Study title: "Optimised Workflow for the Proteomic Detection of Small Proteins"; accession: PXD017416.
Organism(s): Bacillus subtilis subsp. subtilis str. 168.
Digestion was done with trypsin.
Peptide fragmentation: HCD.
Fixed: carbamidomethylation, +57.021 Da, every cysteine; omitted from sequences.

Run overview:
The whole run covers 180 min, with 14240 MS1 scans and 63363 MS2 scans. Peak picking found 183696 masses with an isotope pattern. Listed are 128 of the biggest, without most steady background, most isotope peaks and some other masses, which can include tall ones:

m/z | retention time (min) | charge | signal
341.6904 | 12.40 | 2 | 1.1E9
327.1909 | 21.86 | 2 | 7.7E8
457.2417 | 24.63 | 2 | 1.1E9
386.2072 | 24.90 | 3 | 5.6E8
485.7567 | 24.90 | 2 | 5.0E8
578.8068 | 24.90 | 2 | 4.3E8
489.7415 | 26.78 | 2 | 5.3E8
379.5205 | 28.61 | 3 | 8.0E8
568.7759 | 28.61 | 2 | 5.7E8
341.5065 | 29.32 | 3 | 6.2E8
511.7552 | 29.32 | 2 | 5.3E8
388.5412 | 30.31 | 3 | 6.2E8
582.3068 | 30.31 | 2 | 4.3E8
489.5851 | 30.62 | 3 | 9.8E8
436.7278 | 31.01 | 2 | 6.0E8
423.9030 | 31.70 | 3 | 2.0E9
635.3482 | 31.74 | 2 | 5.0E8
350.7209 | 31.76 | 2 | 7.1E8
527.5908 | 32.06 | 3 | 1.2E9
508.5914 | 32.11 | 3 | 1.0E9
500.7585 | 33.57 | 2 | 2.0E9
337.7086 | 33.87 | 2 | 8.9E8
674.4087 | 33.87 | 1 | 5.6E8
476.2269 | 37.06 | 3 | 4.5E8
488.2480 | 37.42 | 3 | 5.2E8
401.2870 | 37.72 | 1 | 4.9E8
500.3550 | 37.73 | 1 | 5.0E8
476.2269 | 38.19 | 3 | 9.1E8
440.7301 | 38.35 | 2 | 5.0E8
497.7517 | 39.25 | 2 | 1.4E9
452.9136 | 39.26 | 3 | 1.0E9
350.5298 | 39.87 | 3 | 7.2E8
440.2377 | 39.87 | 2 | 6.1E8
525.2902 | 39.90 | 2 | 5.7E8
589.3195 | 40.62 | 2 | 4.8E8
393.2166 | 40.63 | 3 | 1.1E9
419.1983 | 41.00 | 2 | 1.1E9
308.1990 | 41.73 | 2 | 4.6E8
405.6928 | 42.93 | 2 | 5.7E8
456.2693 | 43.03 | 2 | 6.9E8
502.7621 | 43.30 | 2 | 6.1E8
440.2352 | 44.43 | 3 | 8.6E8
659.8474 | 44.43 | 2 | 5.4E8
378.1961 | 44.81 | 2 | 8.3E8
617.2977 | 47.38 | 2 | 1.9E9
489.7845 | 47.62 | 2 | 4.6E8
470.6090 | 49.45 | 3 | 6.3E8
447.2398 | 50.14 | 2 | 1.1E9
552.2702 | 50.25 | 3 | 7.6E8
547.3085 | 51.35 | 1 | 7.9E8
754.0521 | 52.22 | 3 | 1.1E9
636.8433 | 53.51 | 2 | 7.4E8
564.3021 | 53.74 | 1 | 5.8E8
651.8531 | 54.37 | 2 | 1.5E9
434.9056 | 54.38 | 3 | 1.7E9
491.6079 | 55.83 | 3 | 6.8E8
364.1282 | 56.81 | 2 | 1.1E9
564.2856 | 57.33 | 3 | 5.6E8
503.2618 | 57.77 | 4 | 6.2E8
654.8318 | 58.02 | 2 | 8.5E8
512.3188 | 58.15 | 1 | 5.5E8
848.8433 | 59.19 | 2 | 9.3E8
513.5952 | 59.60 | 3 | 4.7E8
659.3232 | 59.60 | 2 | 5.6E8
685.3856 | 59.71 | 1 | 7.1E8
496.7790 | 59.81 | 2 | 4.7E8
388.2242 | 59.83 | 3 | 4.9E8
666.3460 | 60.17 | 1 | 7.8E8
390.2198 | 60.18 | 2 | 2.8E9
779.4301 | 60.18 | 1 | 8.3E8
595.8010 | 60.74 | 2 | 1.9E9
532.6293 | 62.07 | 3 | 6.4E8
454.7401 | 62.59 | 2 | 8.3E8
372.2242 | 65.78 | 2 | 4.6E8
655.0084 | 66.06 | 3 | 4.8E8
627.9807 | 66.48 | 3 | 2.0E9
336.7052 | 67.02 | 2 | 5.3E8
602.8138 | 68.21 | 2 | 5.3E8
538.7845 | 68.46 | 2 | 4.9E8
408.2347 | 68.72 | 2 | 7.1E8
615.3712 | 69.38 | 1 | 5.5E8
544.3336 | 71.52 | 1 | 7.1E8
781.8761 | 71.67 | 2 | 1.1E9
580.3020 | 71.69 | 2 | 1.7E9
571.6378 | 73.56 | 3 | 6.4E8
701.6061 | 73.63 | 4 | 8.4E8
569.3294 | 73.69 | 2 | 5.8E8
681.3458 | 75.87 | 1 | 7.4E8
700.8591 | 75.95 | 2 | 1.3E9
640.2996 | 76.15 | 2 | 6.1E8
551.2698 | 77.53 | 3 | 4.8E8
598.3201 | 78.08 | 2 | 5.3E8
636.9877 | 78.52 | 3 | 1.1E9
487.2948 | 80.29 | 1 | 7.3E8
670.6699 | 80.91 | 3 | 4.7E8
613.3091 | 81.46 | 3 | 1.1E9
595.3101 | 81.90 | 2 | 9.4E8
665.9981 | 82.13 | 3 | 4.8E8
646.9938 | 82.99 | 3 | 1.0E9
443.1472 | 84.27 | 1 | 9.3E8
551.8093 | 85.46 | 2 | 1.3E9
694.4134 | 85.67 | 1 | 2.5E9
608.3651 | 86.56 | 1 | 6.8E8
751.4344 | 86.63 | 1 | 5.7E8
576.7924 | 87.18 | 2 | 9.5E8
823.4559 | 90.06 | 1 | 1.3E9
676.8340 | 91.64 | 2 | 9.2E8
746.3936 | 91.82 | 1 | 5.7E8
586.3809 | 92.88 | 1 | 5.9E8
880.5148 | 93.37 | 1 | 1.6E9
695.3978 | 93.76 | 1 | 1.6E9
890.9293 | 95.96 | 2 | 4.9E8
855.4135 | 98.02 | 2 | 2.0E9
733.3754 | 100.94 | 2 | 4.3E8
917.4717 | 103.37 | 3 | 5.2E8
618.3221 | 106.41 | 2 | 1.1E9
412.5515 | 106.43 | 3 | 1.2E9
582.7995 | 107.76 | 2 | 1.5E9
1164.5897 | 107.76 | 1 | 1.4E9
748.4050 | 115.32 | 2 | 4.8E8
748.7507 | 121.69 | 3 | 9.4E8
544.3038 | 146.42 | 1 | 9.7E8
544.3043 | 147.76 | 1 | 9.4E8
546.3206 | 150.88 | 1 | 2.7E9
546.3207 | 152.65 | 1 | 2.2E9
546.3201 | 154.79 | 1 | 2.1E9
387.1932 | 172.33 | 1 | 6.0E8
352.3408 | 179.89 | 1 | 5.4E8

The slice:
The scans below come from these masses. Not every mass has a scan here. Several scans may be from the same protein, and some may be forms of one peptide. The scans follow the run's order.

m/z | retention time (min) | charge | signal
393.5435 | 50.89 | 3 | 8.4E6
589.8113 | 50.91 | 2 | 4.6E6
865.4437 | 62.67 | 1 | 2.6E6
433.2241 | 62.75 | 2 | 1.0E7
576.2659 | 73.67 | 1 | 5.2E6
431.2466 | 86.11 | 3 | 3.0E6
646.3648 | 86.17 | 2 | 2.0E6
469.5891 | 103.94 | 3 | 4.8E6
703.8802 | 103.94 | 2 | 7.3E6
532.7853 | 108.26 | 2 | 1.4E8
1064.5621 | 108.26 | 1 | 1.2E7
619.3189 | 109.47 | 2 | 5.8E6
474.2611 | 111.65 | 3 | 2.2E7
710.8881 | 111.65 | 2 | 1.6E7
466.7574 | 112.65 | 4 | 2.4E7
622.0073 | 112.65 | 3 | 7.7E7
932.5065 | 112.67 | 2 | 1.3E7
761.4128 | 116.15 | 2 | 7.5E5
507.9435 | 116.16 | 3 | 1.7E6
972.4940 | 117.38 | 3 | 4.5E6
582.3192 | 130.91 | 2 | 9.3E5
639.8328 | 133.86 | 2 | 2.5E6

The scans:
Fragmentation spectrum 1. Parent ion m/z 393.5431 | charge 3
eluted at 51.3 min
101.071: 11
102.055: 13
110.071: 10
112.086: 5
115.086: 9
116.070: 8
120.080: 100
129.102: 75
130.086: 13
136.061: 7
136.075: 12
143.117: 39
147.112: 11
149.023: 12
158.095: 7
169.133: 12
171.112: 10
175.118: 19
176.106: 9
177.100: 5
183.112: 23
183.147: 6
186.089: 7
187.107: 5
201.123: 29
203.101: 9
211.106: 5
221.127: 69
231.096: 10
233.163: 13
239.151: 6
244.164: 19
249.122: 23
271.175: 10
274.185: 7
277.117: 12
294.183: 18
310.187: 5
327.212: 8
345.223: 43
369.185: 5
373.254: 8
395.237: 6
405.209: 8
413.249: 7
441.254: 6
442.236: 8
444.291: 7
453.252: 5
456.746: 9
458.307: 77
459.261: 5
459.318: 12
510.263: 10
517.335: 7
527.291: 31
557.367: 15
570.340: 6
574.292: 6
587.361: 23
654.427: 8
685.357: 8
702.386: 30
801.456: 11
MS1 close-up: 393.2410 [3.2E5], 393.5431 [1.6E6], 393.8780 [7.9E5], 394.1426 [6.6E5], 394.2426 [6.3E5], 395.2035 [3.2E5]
Assignments: 102.055 -> imm(E); 112.086 -> imm(R-17); 120.080 -> imm(F); 129.102 -> y1-18; 130.086 -> y1-17; 147.112 -> y1; 221.127 -> a2; 249.122 -> b2; 294.183 -> y5^2+; 327.212 -> internal-VRA; 441.254 -> internal-VRAN; 442.236 -> internal-DVRA; 456.746 -> y8-18^2+; 587.361 -> y5; 685.357 -> y6-17; 702.386 -> y6; 801.456 -> y7
Putative peptide: TFEVDVRANK (prob. 0.99)

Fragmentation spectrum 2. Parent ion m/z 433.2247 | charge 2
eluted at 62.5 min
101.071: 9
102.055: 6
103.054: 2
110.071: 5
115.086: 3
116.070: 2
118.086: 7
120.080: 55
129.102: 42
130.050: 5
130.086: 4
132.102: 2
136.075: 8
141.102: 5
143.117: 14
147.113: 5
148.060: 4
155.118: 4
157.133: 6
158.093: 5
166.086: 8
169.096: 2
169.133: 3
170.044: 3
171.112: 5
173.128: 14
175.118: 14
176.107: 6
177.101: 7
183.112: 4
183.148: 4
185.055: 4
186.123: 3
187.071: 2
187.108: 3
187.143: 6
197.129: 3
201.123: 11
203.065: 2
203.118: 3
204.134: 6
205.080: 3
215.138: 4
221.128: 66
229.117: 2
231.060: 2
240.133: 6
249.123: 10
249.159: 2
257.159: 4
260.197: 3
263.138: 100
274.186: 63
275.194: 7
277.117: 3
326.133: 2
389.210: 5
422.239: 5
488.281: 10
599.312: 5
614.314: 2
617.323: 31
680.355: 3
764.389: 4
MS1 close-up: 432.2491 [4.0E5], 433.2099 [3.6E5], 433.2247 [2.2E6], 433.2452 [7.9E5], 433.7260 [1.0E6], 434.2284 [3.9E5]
Relative to scan 1, the neutral mass is about 313.17 Da lighter. Shared peaks include scan 1's b2. Shifted by that mass: scan 1's y5 to 274.186 (y2 here), y6 to 389.210 (y3 here), y7 to 488.281 (y4 here).
Assignments: 102.055 -> imm(E); 120.080 -> imm(F); 158.093 -> y1-17; 175.118 -> y1; 201.123 -> internal-EV-28; 221.128 -> a2; 229.117 -> internal-EV; 249.123 -> b2; 257.159 -> y2-17; 274.186 -> y2; 277.117 -> internal-FE; 389.210 -> y3; 488.281 -> y4; 599.312 -> y5-18; 617.323 -> y5; 764.389 -> y6
Putative peptide: TFEVDVR (prob. 0.99)

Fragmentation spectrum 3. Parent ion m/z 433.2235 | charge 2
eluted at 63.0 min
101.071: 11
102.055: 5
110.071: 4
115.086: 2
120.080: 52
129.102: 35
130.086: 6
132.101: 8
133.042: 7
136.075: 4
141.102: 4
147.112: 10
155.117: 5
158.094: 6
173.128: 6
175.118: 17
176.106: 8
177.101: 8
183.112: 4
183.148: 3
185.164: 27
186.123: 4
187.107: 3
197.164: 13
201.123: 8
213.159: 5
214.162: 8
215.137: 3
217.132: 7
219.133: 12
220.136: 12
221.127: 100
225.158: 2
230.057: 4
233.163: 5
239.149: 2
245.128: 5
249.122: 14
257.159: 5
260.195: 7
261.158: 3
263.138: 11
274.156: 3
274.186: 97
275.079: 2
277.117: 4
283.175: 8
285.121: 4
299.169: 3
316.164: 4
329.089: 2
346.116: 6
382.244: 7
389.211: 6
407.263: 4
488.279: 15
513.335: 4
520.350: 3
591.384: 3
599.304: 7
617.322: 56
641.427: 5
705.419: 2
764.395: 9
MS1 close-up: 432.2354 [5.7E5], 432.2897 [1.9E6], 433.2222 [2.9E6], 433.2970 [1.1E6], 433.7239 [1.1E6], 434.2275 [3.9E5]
Same precursor as scan 2. Shared peaks include that scan's b2, y1, y2, y3, y4, y5 and y6.
Assignments: 102.055 -> imm(E); 120.080 -> imm(F); 158.094 -> y1-17; 175.118 -> y1; 221.127 -> a2; 249.122 -> b2; 257.159 -> y2-17; 274.186 -> y2; 277.117 -> internal-FE; 389.211 -> y3; 488.279 -> y4; 617.322 -> y5; 764.395 -> y6
Putative peptide: TFEVDVR (prob. 0.99)

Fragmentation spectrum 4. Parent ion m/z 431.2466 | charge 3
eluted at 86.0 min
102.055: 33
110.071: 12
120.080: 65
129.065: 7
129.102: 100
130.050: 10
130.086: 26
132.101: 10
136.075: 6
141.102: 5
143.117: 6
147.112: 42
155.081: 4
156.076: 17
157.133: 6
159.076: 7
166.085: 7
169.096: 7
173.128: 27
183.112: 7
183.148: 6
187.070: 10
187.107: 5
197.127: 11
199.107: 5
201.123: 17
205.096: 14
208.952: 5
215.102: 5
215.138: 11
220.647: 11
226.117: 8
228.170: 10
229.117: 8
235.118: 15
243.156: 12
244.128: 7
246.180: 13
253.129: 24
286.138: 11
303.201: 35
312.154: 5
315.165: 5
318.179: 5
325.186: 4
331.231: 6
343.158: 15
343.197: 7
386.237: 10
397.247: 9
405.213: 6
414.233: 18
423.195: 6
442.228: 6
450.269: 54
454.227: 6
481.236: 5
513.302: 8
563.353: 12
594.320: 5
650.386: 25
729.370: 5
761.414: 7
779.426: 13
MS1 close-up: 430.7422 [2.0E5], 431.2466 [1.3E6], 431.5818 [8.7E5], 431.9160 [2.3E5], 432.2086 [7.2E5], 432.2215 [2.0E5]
Assignments: 102.055 -> imm(E); 120.080 -> imm(F); 129.102 -> y1-18; 130.086 -> y1-17; 147.112 -> y1; 199.107 -> b4-17^2+; 228.170 -> b2; 246.180 -> y2; 286.138 -> internal-DAV; 303.201 -> y3; 315.165 -> internal-KDA; 318.179 -> internal-IFG; 325.186 -> b3-18; 343.197 -> b3; 386.237 -> a4; 405.213 -> internal-SIFG; 414.233 -> b4; 450.269 -> y4; 513.302 -> b5; 563.353 -> y5; 650.386 -> y6; 729.370 -> b7; 761.414 -> y7-18; 779.426 -> y7
Putative peptide: VKDAVESIFGVK (prob. 0.99)

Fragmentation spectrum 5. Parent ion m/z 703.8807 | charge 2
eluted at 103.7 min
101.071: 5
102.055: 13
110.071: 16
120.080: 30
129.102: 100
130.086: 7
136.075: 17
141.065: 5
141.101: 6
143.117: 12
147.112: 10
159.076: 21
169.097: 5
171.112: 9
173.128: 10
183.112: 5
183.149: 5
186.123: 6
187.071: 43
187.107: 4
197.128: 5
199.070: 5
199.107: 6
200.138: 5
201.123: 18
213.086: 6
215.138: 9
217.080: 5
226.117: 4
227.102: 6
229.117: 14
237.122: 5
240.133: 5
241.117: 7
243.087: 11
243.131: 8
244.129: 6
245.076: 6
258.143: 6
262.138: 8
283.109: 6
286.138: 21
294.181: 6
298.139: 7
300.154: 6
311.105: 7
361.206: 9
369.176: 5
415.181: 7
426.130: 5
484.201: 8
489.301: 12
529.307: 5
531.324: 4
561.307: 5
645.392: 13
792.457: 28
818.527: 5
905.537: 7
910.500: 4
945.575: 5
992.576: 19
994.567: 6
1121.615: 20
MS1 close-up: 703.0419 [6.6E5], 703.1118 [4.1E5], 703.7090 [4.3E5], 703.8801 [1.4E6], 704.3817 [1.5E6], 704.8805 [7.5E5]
Assignments: 102.055 -> imm(E); 120.080 -> imm(F); 129.102 -> y1-18; 130.086 -> y1-17; 143.117 -> internal-AV-28; 147.112 -> y1; 159.076 -> a2; 171.112 -> internal-AV; 173.128 -> internal-SI-28; 183.112 -> internal-SI-18; 187.071 -> b2; 199.070 -> internal-ES-18; 201.123 -> internal-SI; 217.080 -> internal-ES; 229.117 -> internal-VE; 244.129 -> y2-18; 258.143 -> a3; 262.138 -> y2; 286.138 -> b3; 300.154 -> internal-AVE; 361.206 -> y3; 415.181 -> b4; 484.201 -> b5-18; 489.301 -> y4; 561.307 -> y10^2+; 645.392 -> y6; 792.457 -> y7; 905.537 -> y8; 992.576 -> y9; 1121.615 -> y10
Putative peptide: DAVESIFGVKVDK (prob. 0.99)

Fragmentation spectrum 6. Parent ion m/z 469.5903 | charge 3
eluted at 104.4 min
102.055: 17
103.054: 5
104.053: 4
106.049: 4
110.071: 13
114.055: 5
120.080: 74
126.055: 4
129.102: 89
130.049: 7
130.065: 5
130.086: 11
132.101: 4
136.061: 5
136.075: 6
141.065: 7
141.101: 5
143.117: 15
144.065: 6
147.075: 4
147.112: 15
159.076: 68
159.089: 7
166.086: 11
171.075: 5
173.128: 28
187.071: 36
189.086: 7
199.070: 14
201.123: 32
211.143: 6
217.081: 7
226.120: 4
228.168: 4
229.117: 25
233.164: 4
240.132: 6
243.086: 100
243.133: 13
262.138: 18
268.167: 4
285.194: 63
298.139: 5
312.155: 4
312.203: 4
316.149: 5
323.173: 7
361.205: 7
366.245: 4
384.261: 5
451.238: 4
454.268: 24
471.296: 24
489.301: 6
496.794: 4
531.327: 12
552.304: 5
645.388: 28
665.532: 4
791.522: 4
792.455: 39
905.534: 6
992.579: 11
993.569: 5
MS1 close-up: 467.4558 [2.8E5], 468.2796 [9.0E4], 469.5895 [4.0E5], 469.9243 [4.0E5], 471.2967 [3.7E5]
Same neutral mass as scan 5, at another charge. Shared peaks include that scan's y1, y2, y3, y4, y6, y7, y8 and y9.
Assignments: 102.055 -> imm(E); 120.080 -> imm(F); 129.102 -> y1-18; 130.086 -> y1-17; 147.112 -> y1; 159.076 -> a2; 187.071 -> b2; 262.138 -> y2; 298.139 -> internal-VES-18; 316.149 -> internal-VES; 361.205 -> y3; 384.261 -> internal-GVKV; 471.296 -> y4-18; 489.301 -> y4; 496.794 -> y9^2+; 552.304 -> y10-18^2+; 645.388 -> y6; 792.455 -> y7; 905.534 -> y8; 992.579 -> y9
Putative peptide: DAVESIFGVKVDK (prob. 0.99)

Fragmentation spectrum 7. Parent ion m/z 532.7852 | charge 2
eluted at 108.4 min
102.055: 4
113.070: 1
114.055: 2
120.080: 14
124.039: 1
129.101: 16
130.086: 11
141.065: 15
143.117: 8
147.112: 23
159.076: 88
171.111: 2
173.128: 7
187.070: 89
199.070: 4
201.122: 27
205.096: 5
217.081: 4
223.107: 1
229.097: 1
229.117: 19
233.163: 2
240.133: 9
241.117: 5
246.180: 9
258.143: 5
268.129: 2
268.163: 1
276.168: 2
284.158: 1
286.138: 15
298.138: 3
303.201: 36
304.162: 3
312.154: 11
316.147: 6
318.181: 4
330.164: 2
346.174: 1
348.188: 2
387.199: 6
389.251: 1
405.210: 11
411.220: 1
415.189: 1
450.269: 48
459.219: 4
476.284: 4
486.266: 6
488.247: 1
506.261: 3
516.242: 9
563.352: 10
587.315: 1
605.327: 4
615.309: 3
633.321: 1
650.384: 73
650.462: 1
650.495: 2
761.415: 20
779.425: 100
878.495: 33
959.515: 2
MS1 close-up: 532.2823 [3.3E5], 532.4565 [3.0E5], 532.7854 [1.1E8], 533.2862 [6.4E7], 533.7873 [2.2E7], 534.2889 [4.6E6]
Compared with scan 4, this peptide measures about 227.16 Da lighter. Shared peaks include that scan's y1, y2, y3, y4, y5, y6 and y7. Shifted by that mass: scan 4's b4 to 187.070 (b2 here), b5 to 286.138 (b3 here).
Assignments: 102.055 -> imm(E); 120.080 -> imm(F); 129.101 -> y1-18; 130.086 -> y1-17; 143.117 -> internal-AV-28; 147.112 -> y1; 159.076 -> a2; 171.111 -> internal-AV; 173.128 -> internal-SI-28; 187.070 -> b2; 199.070 -> internal-ES-18; 201.122 -> internal-SI; 205.096 -> internal-FG; 217.081 -> internal-ES; 229.117 -> internal-VE; 246.180 -> y2; 258.143 -> a3; 268.129 -> b3-18; 286.138 -> b3; 298.138 -> internal-VES-18; 303.201 -> y3; 304.162 -> internal-FGV; 312.154 -> internal-ESI-18; 316.147 -> internal-VES; 318.181 -> internal-IFG; 330.164 -> internal-ESI; 348.188 -> internal-SIF; 405.210 -> internal-SIFG; 450.269 -> y4; 563.352 -> y5; 650.384 -> y6; 761.415 -> y7-18; 779.425 -> y7; 878.495 -> y8
Putative peptide: DAVESIFGVK (prob. 0.99)

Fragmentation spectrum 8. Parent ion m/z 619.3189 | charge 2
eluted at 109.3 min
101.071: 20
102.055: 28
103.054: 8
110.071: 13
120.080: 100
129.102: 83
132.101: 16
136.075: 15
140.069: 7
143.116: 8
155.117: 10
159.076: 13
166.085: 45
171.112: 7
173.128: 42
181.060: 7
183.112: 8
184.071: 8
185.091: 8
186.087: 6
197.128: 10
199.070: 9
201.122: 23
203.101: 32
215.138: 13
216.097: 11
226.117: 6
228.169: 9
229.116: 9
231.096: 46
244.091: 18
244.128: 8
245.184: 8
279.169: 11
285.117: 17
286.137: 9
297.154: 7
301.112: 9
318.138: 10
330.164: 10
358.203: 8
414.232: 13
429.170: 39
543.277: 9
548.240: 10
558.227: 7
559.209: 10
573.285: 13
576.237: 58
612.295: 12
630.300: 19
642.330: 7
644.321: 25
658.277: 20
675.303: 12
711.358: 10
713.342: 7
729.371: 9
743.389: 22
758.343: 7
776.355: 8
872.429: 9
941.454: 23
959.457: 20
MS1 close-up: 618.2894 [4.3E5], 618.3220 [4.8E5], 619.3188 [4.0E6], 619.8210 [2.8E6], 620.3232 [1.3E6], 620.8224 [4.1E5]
Assignments: 102.055 -> imm(E); 120.080 -> imm(F); 166.085 -> y1; 203.101 -> a2; 231.096 -> b2; 279.169 -> y2; 286.137 -> internal-DAV; 330.164 -> b3; 414.232 -> internal-VKDA; 573.285 -> b5; 644.321 -> b6; 743.389 -> b7; 872.429 -> b8; 941.454 -> b9-18; 959.457 -> b9
Putative peptide: TEVKDAVESIF (prob. 0.99)

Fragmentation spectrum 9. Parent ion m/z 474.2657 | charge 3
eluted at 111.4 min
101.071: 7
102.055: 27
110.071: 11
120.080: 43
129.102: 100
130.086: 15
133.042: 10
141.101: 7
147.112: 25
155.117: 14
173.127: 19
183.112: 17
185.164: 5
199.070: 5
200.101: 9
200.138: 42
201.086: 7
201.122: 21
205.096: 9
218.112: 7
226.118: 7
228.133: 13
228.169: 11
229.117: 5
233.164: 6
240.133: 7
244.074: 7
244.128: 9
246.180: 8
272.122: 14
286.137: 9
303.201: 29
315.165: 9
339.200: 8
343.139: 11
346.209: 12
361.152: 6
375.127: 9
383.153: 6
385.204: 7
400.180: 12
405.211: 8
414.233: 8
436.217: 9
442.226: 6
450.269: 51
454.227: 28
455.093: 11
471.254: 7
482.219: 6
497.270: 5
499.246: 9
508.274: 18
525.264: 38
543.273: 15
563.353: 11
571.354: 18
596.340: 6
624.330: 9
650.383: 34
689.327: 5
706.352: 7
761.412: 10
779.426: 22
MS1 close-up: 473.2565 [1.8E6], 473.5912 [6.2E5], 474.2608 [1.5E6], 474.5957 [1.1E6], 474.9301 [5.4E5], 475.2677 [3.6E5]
Compared with scan 4, this peptide measures about 129.06 Da heavier. Recurring here: scan 4's y1, y2, y3, y4, y5, y6 and y7.
Assignments: 102.055 -> a1; 120.080 -> imm(F); 129.102 -> y1-18; 130.086 -> y1-17; 147.112 -> y1; 201.122 -> a2; 205.096 -> internal-FG; 228.169 -> y2-18; 229.117 -> b2; 244.128 -> internal-KD; 246.180 -> y2; 286.137 -> internal-DAV; 303.201 -> y3; 315.165 -> internal-KDA; 339.200 -> b3-18; 405.211 -> internal-SIFG; 414.233 -> internal-VKDA; 450.269 -> y4; 454.227 -> b4-18; 525.264 -> b5-18; 543.273 -> b5; 563.353 -> y5; 624.330 -> b6-18; 650.383 -> y6; 761.412 -> y7-18; 779.426 -> y7
Putative peptide: EVKDAVESIFGVK (prob. 0.90)

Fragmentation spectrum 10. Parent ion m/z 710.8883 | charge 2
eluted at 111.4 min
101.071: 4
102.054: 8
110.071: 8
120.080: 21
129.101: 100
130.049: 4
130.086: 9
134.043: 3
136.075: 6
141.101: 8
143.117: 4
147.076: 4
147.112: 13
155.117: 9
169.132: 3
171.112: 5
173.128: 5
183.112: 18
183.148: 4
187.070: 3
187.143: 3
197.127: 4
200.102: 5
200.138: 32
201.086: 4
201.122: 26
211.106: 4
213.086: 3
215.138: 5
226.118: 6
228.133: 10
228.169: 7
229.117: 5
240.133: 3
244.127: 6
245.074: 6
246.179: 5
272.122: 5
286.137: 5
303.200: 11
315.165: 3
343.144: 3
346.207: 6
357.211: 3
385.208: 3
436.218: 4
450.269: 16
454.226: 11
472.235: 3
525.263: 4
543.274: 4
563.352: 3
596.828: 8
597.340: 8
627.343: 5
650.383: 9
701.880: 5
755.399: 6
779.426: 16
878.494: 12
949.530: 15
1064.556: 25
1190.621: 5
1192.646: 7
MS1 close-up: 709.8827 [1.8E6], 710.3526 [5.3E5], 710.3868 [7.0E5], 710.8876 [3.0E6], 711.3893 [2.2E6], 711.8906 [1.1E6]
Same neutral mass as scan 9, at another charge and at about the same time. The peaks in common include scan 9's b5, y1, y2, y3, y4, y5, y6 and y7.
Assignments: 102.054 -> a1; 120.080 -> imm(F); 129.101 -> y1-18; 130.086 -> y1-17; 143.117 -> internal-AV-28; 147.112 -> y1; 171.112 -> internal-AV; 187.070 -> internal-DA; 201.122 -> a2; 211.106 -> b2-18; 228.169 -> y2-18; 229.117 -> b2; 244.127 -> internal-KD; 246.179 -> y2; 286.137 -> internal-DAV; 303.200 -> y3; 315.165 -> internal-KDA; 357.211 -> b3; 450.269 -> y4; 454.226 -> b4-18; 472.235 -> b4; 525.263 -> b5-18; 543.274 -> b5; 563.352 -> y5; 596.828 -> y11^2+; 650.383 -> y6; 701.880 -> precursor-18^2+; 779.426 -> y7; 878.494 -> y8; 949.530 -> y9; 1064.556 -> y10; 1192.646 -> y11
Putative peptide: EVKDAVESIFGVK (prob. 0.99)

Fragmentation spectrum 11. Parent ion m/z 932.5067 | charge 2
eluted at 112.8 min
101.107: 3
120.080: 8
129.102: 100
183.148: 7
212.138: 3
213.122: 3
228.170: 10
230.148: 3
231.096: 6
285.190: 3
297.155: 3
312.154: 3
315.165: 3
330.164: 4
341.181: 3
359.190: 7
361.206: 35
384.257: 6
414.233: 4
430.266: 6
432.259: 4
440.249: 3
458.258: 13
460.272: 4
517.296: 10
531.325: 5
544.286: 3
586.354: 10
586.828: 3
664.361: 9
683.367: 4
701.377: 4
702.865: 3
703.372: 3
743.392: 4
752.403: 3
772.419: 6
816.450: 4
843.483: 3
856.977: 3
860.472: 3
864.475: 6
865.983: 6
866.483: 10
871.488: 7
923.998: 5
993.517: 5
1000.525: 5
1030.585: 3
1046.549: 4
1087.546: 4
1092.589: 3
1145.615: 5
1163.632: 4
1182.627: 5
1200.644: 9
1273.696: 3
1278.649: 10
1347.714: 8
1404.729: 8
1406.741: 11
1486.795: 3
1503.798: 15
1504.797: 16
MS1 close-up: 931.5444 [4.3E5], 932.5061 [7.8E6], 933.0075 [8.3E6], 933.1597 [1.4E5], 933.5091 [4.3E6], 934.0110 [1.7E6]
Compared with scan 8, the neutral mass is about 626.38 Da heavier. Shared peaks include that scan's b2, b3 and b7.
Assignments: 101.107 -> imm(K); 120.080 -> imm(F); 129.102 -> y1-18; 231.096 -> b2; 285.190 -> internal-GVK; 312.154 -> b3-18; 315.165 -> internal-KDA; 330.164 -> b3; 361.206 -> y3; 384.257 -> internal-GVKV; 414.233 -> internal-VKDA; 430.266 -> a4; 432.259 -> internal-FGVK; 440.249 -> b4-18; 458.258 -> b4; 743.392 -> b7; 752.403 -> b14^2+; 1406.741 -> y13; 1503.798 -> b14; 1504.797 -> b14 isotope
Putative peptide: TEVKDAVESIFGVKVDK (prob. 0.70); TEVKDAVESIFGKVVDK (prob. 0.20)
The order of two neighbouring residues is in doubt.

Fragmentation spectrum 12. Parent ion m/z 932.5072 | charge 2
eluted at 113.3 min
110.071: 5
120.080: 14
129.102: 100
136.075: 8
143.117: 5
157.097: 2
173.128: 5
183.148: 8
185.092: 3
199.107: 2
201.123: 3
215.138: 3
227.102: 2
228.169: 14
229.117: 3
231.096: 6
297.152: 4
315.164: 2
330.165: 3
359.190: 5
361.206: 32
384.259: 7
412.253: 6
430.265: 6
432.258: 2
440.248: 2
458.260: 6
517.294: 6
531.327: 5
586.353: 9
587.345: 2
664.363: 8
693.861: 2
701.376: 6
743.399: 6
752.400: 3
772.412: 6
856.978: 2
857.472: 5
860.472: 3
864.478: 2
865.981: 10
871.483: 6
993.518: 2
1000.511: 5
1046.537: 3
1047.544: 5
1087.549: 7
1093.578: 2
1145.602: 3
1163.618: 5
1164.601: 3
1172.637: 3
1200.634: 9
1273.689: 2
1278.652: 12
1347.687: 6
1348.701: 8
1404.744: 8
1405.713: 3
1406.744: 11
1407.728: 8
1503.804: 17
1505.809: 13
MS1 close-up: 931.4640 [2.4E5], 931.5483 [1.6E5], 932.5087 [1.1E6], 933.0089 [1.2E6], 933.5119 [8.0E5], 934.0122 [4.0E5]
Against scan 8, this peptide measures about 626.38 Da heavier. Recurring here: that scan's b2, b3 and b7.
Assignments: 120.080 -> imm(F); 129.102 -> y1-18; 231.096 -> b2; 315.164 -> internal-KDA; 330.165 -> b3; 361.206 -> y3; 384.259 -> internal-GVKV; 430.265 -> a4; 432.258 -> internal-FGVK; 440.248 -> b4-18; 458.260 -> b4; 743.399 -> b7; 752.400 -> b14^2+; 1406.744 -> y13; 1503.804 -> b14
Putative peptide: TEVKDAVESIFGVKVDK (prob. 0.90)

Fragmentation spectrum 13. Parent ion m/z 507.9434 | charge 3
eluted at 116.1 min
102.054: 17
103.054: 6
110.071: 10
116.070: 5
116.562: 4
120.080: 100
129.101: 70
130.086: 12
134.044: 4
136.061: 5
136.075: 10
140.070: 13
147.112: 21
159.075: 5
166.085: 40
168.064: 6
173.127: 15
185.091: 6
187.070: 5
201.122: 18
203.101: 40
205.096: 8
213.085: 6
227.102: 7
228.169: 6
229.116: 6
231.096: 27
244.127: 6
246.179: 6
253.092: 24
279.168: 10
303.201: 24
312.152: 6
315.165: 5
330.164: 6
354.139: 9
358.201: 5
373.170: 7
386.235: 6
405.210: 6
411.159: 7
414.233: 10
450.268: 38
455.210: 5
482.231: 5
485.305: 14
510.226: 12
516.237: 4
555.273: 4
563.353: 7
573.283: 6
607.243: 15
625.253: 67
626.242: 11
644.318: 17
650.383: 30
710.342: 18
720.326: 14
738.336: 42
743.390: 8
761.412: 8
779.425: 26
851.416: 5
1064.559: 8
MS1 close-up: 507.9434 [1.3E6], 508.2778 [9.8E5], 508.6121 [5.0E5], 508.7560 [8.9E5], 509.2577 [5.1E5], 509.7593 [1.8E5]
Compared with scan 9, this peptide measures about 101.03 Da heavier. The peaks in common include that scan's y1, y2, y3, y4, y5, y6 and y7. Moved by the same mass: that scan's b5 to 644.318 (b6 here).
Assignments: 102.054 -> imm(E); 120.080 -> imm(F); 129.101 -> y1-18; 130.086 -> y1-17; 147.112 -> y1; 159.075 -> internal-DA-28; 173.127 -> internal-SI-28; 187.070 -> internal-DA; 201.122 -> internal-SI; 203.101 -> a2; 205.096 -> internal-FG; 213.085 -> b2-18; 228.169 -> y2-18; 229.116 -> internal-EV; 231.096 -> b2; 244.127 -> internal-KD; 246.179 -> y2; 303.201 -> y3; 312.152 -> b3-18; 315.165 -> internal-KDA; 330.164 -> b3; 405.210 -> internal-SIFG; 414.233 -> internal-VKDA; 450.268 -> y4; 555.273 -> b5-18; 563.353 -> y5; 573.283 -> b5; 644.318 -> b6; 650.383 -> y6; 743.390 -> b7; 761.412 -> y7-18; 779.425 -> y7; 1064.559 -> y10
Putative peptide: TEVKDAVESIFGVK (prob. 0.99)

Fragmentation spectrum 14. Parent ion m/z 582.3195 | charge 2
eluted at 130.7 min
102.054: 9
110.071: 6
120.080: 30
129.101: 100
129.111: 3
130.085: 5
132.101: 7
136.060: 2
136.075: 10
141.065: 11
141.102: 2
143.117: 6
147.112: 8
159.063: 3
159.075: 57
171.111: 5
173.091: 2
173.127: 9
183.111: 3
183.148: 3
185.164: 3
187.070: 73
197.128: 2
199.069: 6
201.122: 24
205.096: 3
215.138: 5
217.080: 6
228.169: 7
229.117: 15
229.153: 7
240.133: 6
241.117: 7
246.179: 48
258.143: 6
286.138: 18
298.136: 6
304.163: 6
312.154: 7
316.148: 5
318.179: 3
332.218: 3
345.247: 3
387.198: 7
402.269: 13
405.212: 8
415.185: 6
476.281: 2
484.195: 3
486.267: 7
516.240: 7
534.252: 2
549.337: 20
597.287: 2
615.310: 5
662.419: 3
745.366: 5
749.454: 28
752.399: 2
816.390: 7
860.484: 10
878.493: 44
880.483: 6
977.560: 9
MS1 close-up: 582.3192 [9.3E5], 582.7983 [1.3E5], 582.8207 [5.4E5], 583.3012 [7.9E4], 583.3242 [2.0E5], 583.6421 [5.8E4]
Relative to scan 7, this peptide measures about 99.07 Da heavier. Recurring here: that scan's b2 and b3. Shifted by that mass: that scan's y1 to 246.179 (y2 here), y2 to 345.247 (y3 here), y3 to 402.269 (y4 here), y4 to 549.337 (y5 here), y5 to 662.419 (y6 here).
Assignments: 102.054 -> imm(E); 120.080 -> imm(F); 143.117 -> internal-AV-28; 159.075 -> a2; 171.111 -> internal-AV; 173.127 -> internal-SI-28; 183.111 -> internal-SI-18; 187.070 -> b2; 199.069 -> internal-ES-18; 201.122 -> internal-SI; 205.096 -> internal-FG; 217.080 -> internal-ES; 228.169 -> y2-18; 229.117 -> internal-VE; 229.153 -> y2-17; 246.179 -> y2; 258.143 -> a3; 286.138 -> b3; 298.136 -> internal-VES-18; 304.163 -> internal-FGV; 316.148 -> internal-VES; 318.179 -> internal-IFG; 345.247 -> y3; 402.269 -> y4; 405.212 -> internal-SIFG; 415.185 -> b4; 484.195 -> b5-18; 549.337 -> y5; 597.287 -> b6-18; 662.419 -> y6; 749.454 -> y7; 860.484 -> y8-18; 878.493 -> y8; 977.560 -> y9
Putative peptide: DAVESIFGVKV (prob. 0.99)

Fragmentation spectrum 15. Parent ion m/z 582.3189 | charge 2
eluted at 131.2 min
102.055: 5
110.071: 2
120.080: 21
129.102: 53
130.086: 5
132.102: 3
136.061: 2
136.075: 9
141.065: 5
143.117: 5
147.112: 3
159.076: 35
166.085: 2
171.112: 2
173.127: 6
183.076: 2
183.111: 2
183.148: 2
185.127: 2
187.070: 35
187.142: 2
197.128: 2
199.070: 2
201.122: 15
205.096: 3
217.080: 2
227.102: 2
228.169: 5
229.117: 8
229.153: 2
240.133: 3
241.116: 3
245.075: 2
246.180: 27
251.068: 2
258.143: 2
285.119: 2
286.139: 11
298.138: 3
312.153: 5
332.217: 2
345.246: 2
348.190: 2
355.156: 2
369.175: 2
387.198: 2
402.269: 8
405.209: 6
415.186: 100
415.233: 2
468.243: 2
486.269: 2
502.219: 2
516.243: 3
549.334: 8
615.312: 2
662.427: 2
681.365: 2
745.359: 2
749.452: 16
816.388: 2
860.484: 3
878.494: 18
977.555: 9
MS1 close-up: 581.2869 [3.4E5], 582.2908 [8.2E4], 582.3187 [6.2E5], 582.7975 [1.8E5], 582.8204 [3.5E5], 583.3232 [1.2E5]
Same precursor as scan 14. The peaks in common include scan 14's y2, y3, y4, y5, y6, y7, y8 and y9.
Assignments: 102.055 -> imm(E); 120.080 -> imm(F); 143.117 -> internal-AV-28; 159.076 -> a2; 171.112 -> internal-AV; 173.127 -> internal-SI-28; 183.111 -> internal-SI-18; 187.070 -> b2; 199.070 -> internal-ES-18; 201.122 -> internal-SI; 205.096 -> internal-FG; 217.080 -> internal-ES; 228.169 -> y2-18; 229.117 -> internal-VE; 229.153 -> y2-17; 246.180 -> y2; 258.143 -> a3; 286.139 -> b3; 345.246 -> y3; 348.190 -> internal-SIF; 402.269 -> y4; 405.209 -> internal-SIFG; 415.186 -> b4; 502.219 -> b5; 549.334 -> y5; 662.427 -> y6; 749.452 -> y7; 860.484 -> y8-18; 878.494 -> y8; 977.555 -> y9
Putative peptide: DAVESIFGVKV (prob. 0.99)

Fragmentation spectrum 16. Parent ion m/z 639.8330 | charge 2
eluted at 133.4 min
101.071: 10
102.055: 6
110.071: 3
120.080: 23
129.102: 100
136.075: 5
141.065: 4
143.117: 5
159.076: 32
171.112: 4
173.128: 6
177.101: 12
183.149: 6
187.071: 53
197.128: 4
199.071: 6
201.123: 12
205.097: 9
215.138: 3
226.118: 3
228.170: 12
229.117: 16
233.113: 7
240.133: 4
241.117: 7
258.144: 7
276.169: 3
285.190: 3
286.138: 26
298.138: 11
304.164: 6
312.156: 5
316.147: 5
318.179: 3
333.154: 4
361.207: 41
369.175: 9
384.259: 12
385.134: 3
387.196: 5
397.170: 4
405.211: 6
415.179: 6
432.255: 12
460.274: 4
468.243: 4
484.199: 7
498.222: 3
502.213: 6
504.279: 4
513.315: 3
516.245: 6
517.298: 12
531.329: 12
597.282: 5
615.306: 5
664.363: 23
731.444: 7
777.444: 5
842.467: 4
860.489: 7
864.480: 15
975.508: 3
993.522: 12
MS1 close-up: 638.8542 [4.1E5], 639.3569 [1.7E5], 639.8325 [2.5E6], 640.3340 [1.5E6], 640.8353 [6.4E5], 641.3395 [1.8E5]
Against scan 14, the neutral mass is about 115.03 Da heavier. The peaks in common include scan 14's b2, b3 and b4. Moved by the same mass: scan 14's y2 to 361.207 (y3 here), y3 to 460.274 (y4 here), y4 to 517.298 (y5 here), y5 to 664.363 (y6 here), y6 to 777.444 (y7 here).
Assignments: 102.055 -> imm(E); 120.080 -> imm(F); 143.117 -> internal-AV-28; 159.076 -> a2; 171.112 -> internal-AV; 173.128 -> internal-SI-28; 177.101 -> internal-FG-28; 187.071 -> b2; 201.123 -> internal-SI; 205.097 -> internal-FG; 228.170 -> internal-VK; 229.117 -> internal-VE; 233.113 -> y2; 258.144 -> a3; 285.190 -> internal-GVK; 286.138 -> b3; 298.138 -> internal-VES-18; 304.164 -> internal-FGV; 316.147 -> internal-VES; 318.179 -> internal-IFG; 361.207 -> y3; 384.259 -> internal-GVKV; 397.170 -> b4-18; 405.211 -> internal-SIFG; 415.179 -> b4; 432.255 -> internal-FGVK; 460.274 -> y4; 484.199 -> b5-18; 502.213 -> b5; 517.298 -> y5; 597.282 -> b6-18; 664.363 -> y6; 777.444 -> y7; 864.480 -> y8; 975.508 -> y9-18; 993.522 -> y9
Putative peptide: DAVESIFGVKVD (prob. 0.99)

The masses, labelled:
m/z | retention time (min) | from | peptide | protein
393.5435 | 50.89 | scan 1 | TFEVDVRANK | rplW
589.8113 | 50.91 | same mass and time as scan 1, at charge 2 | TFEVDVRANK | rplW
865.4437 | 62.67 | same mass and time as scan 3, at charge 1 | TFEVDVR | rplW
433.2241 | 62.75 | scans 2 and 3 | TFEVDVR | rplW
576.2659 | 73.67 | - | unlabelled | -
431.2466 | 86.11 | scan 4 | VKDAVESIFGVK | rplW
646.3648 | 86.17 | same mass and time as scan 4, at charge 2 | VKDAVESIFGVK | rplW
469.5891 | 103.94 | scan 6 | DAVESIFGVKVDK | rplW
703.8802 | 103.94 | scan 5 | DAVESIFGVKVDK | rplW
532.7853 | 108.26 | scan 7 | DAVESIFGVK | rplW
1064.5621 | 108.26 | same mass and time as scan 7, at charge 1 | DAVESIFGVK | rplW
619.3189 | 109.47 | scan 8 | TEVKDAVESIF | rplW
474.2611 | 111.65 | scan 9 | EVKDAVESIFGVK | rplW
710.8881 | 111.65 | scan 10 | EVKDAVESIFGVK | rplW
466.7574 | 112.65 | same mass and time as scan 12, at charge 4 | TEVKDAVESIFGVKVDK | rplW
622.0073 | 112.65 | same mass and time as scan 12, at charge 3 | TEVKDAVESIFGVKVDK | rplW
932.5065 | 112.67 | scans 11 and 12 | TEVKDAVESIFGVKVDK | rplW
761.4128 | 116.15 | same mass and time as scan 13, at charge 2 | TEVKDAVESIFGVK | rplW
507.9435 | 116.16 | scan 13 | TEVKDAVESIFGVK | rplW
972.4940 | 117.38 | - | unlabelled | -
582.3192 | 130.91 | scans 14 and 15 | DAVESIFGVKV | rplW
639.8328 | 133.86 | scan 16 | DAVESIFGVKVD | rplW

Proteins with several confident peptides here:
- Scans 1, 2, 3, 4, 5, 6, 7, 8, 9, 10, 12, 13, 14, 15 and 16: 11 peptides of Large ribosomal subunit protein uL23 (rplW, P42924). These scans cover residues 27-53 of its 95 residues. Scan 11 may belong here too.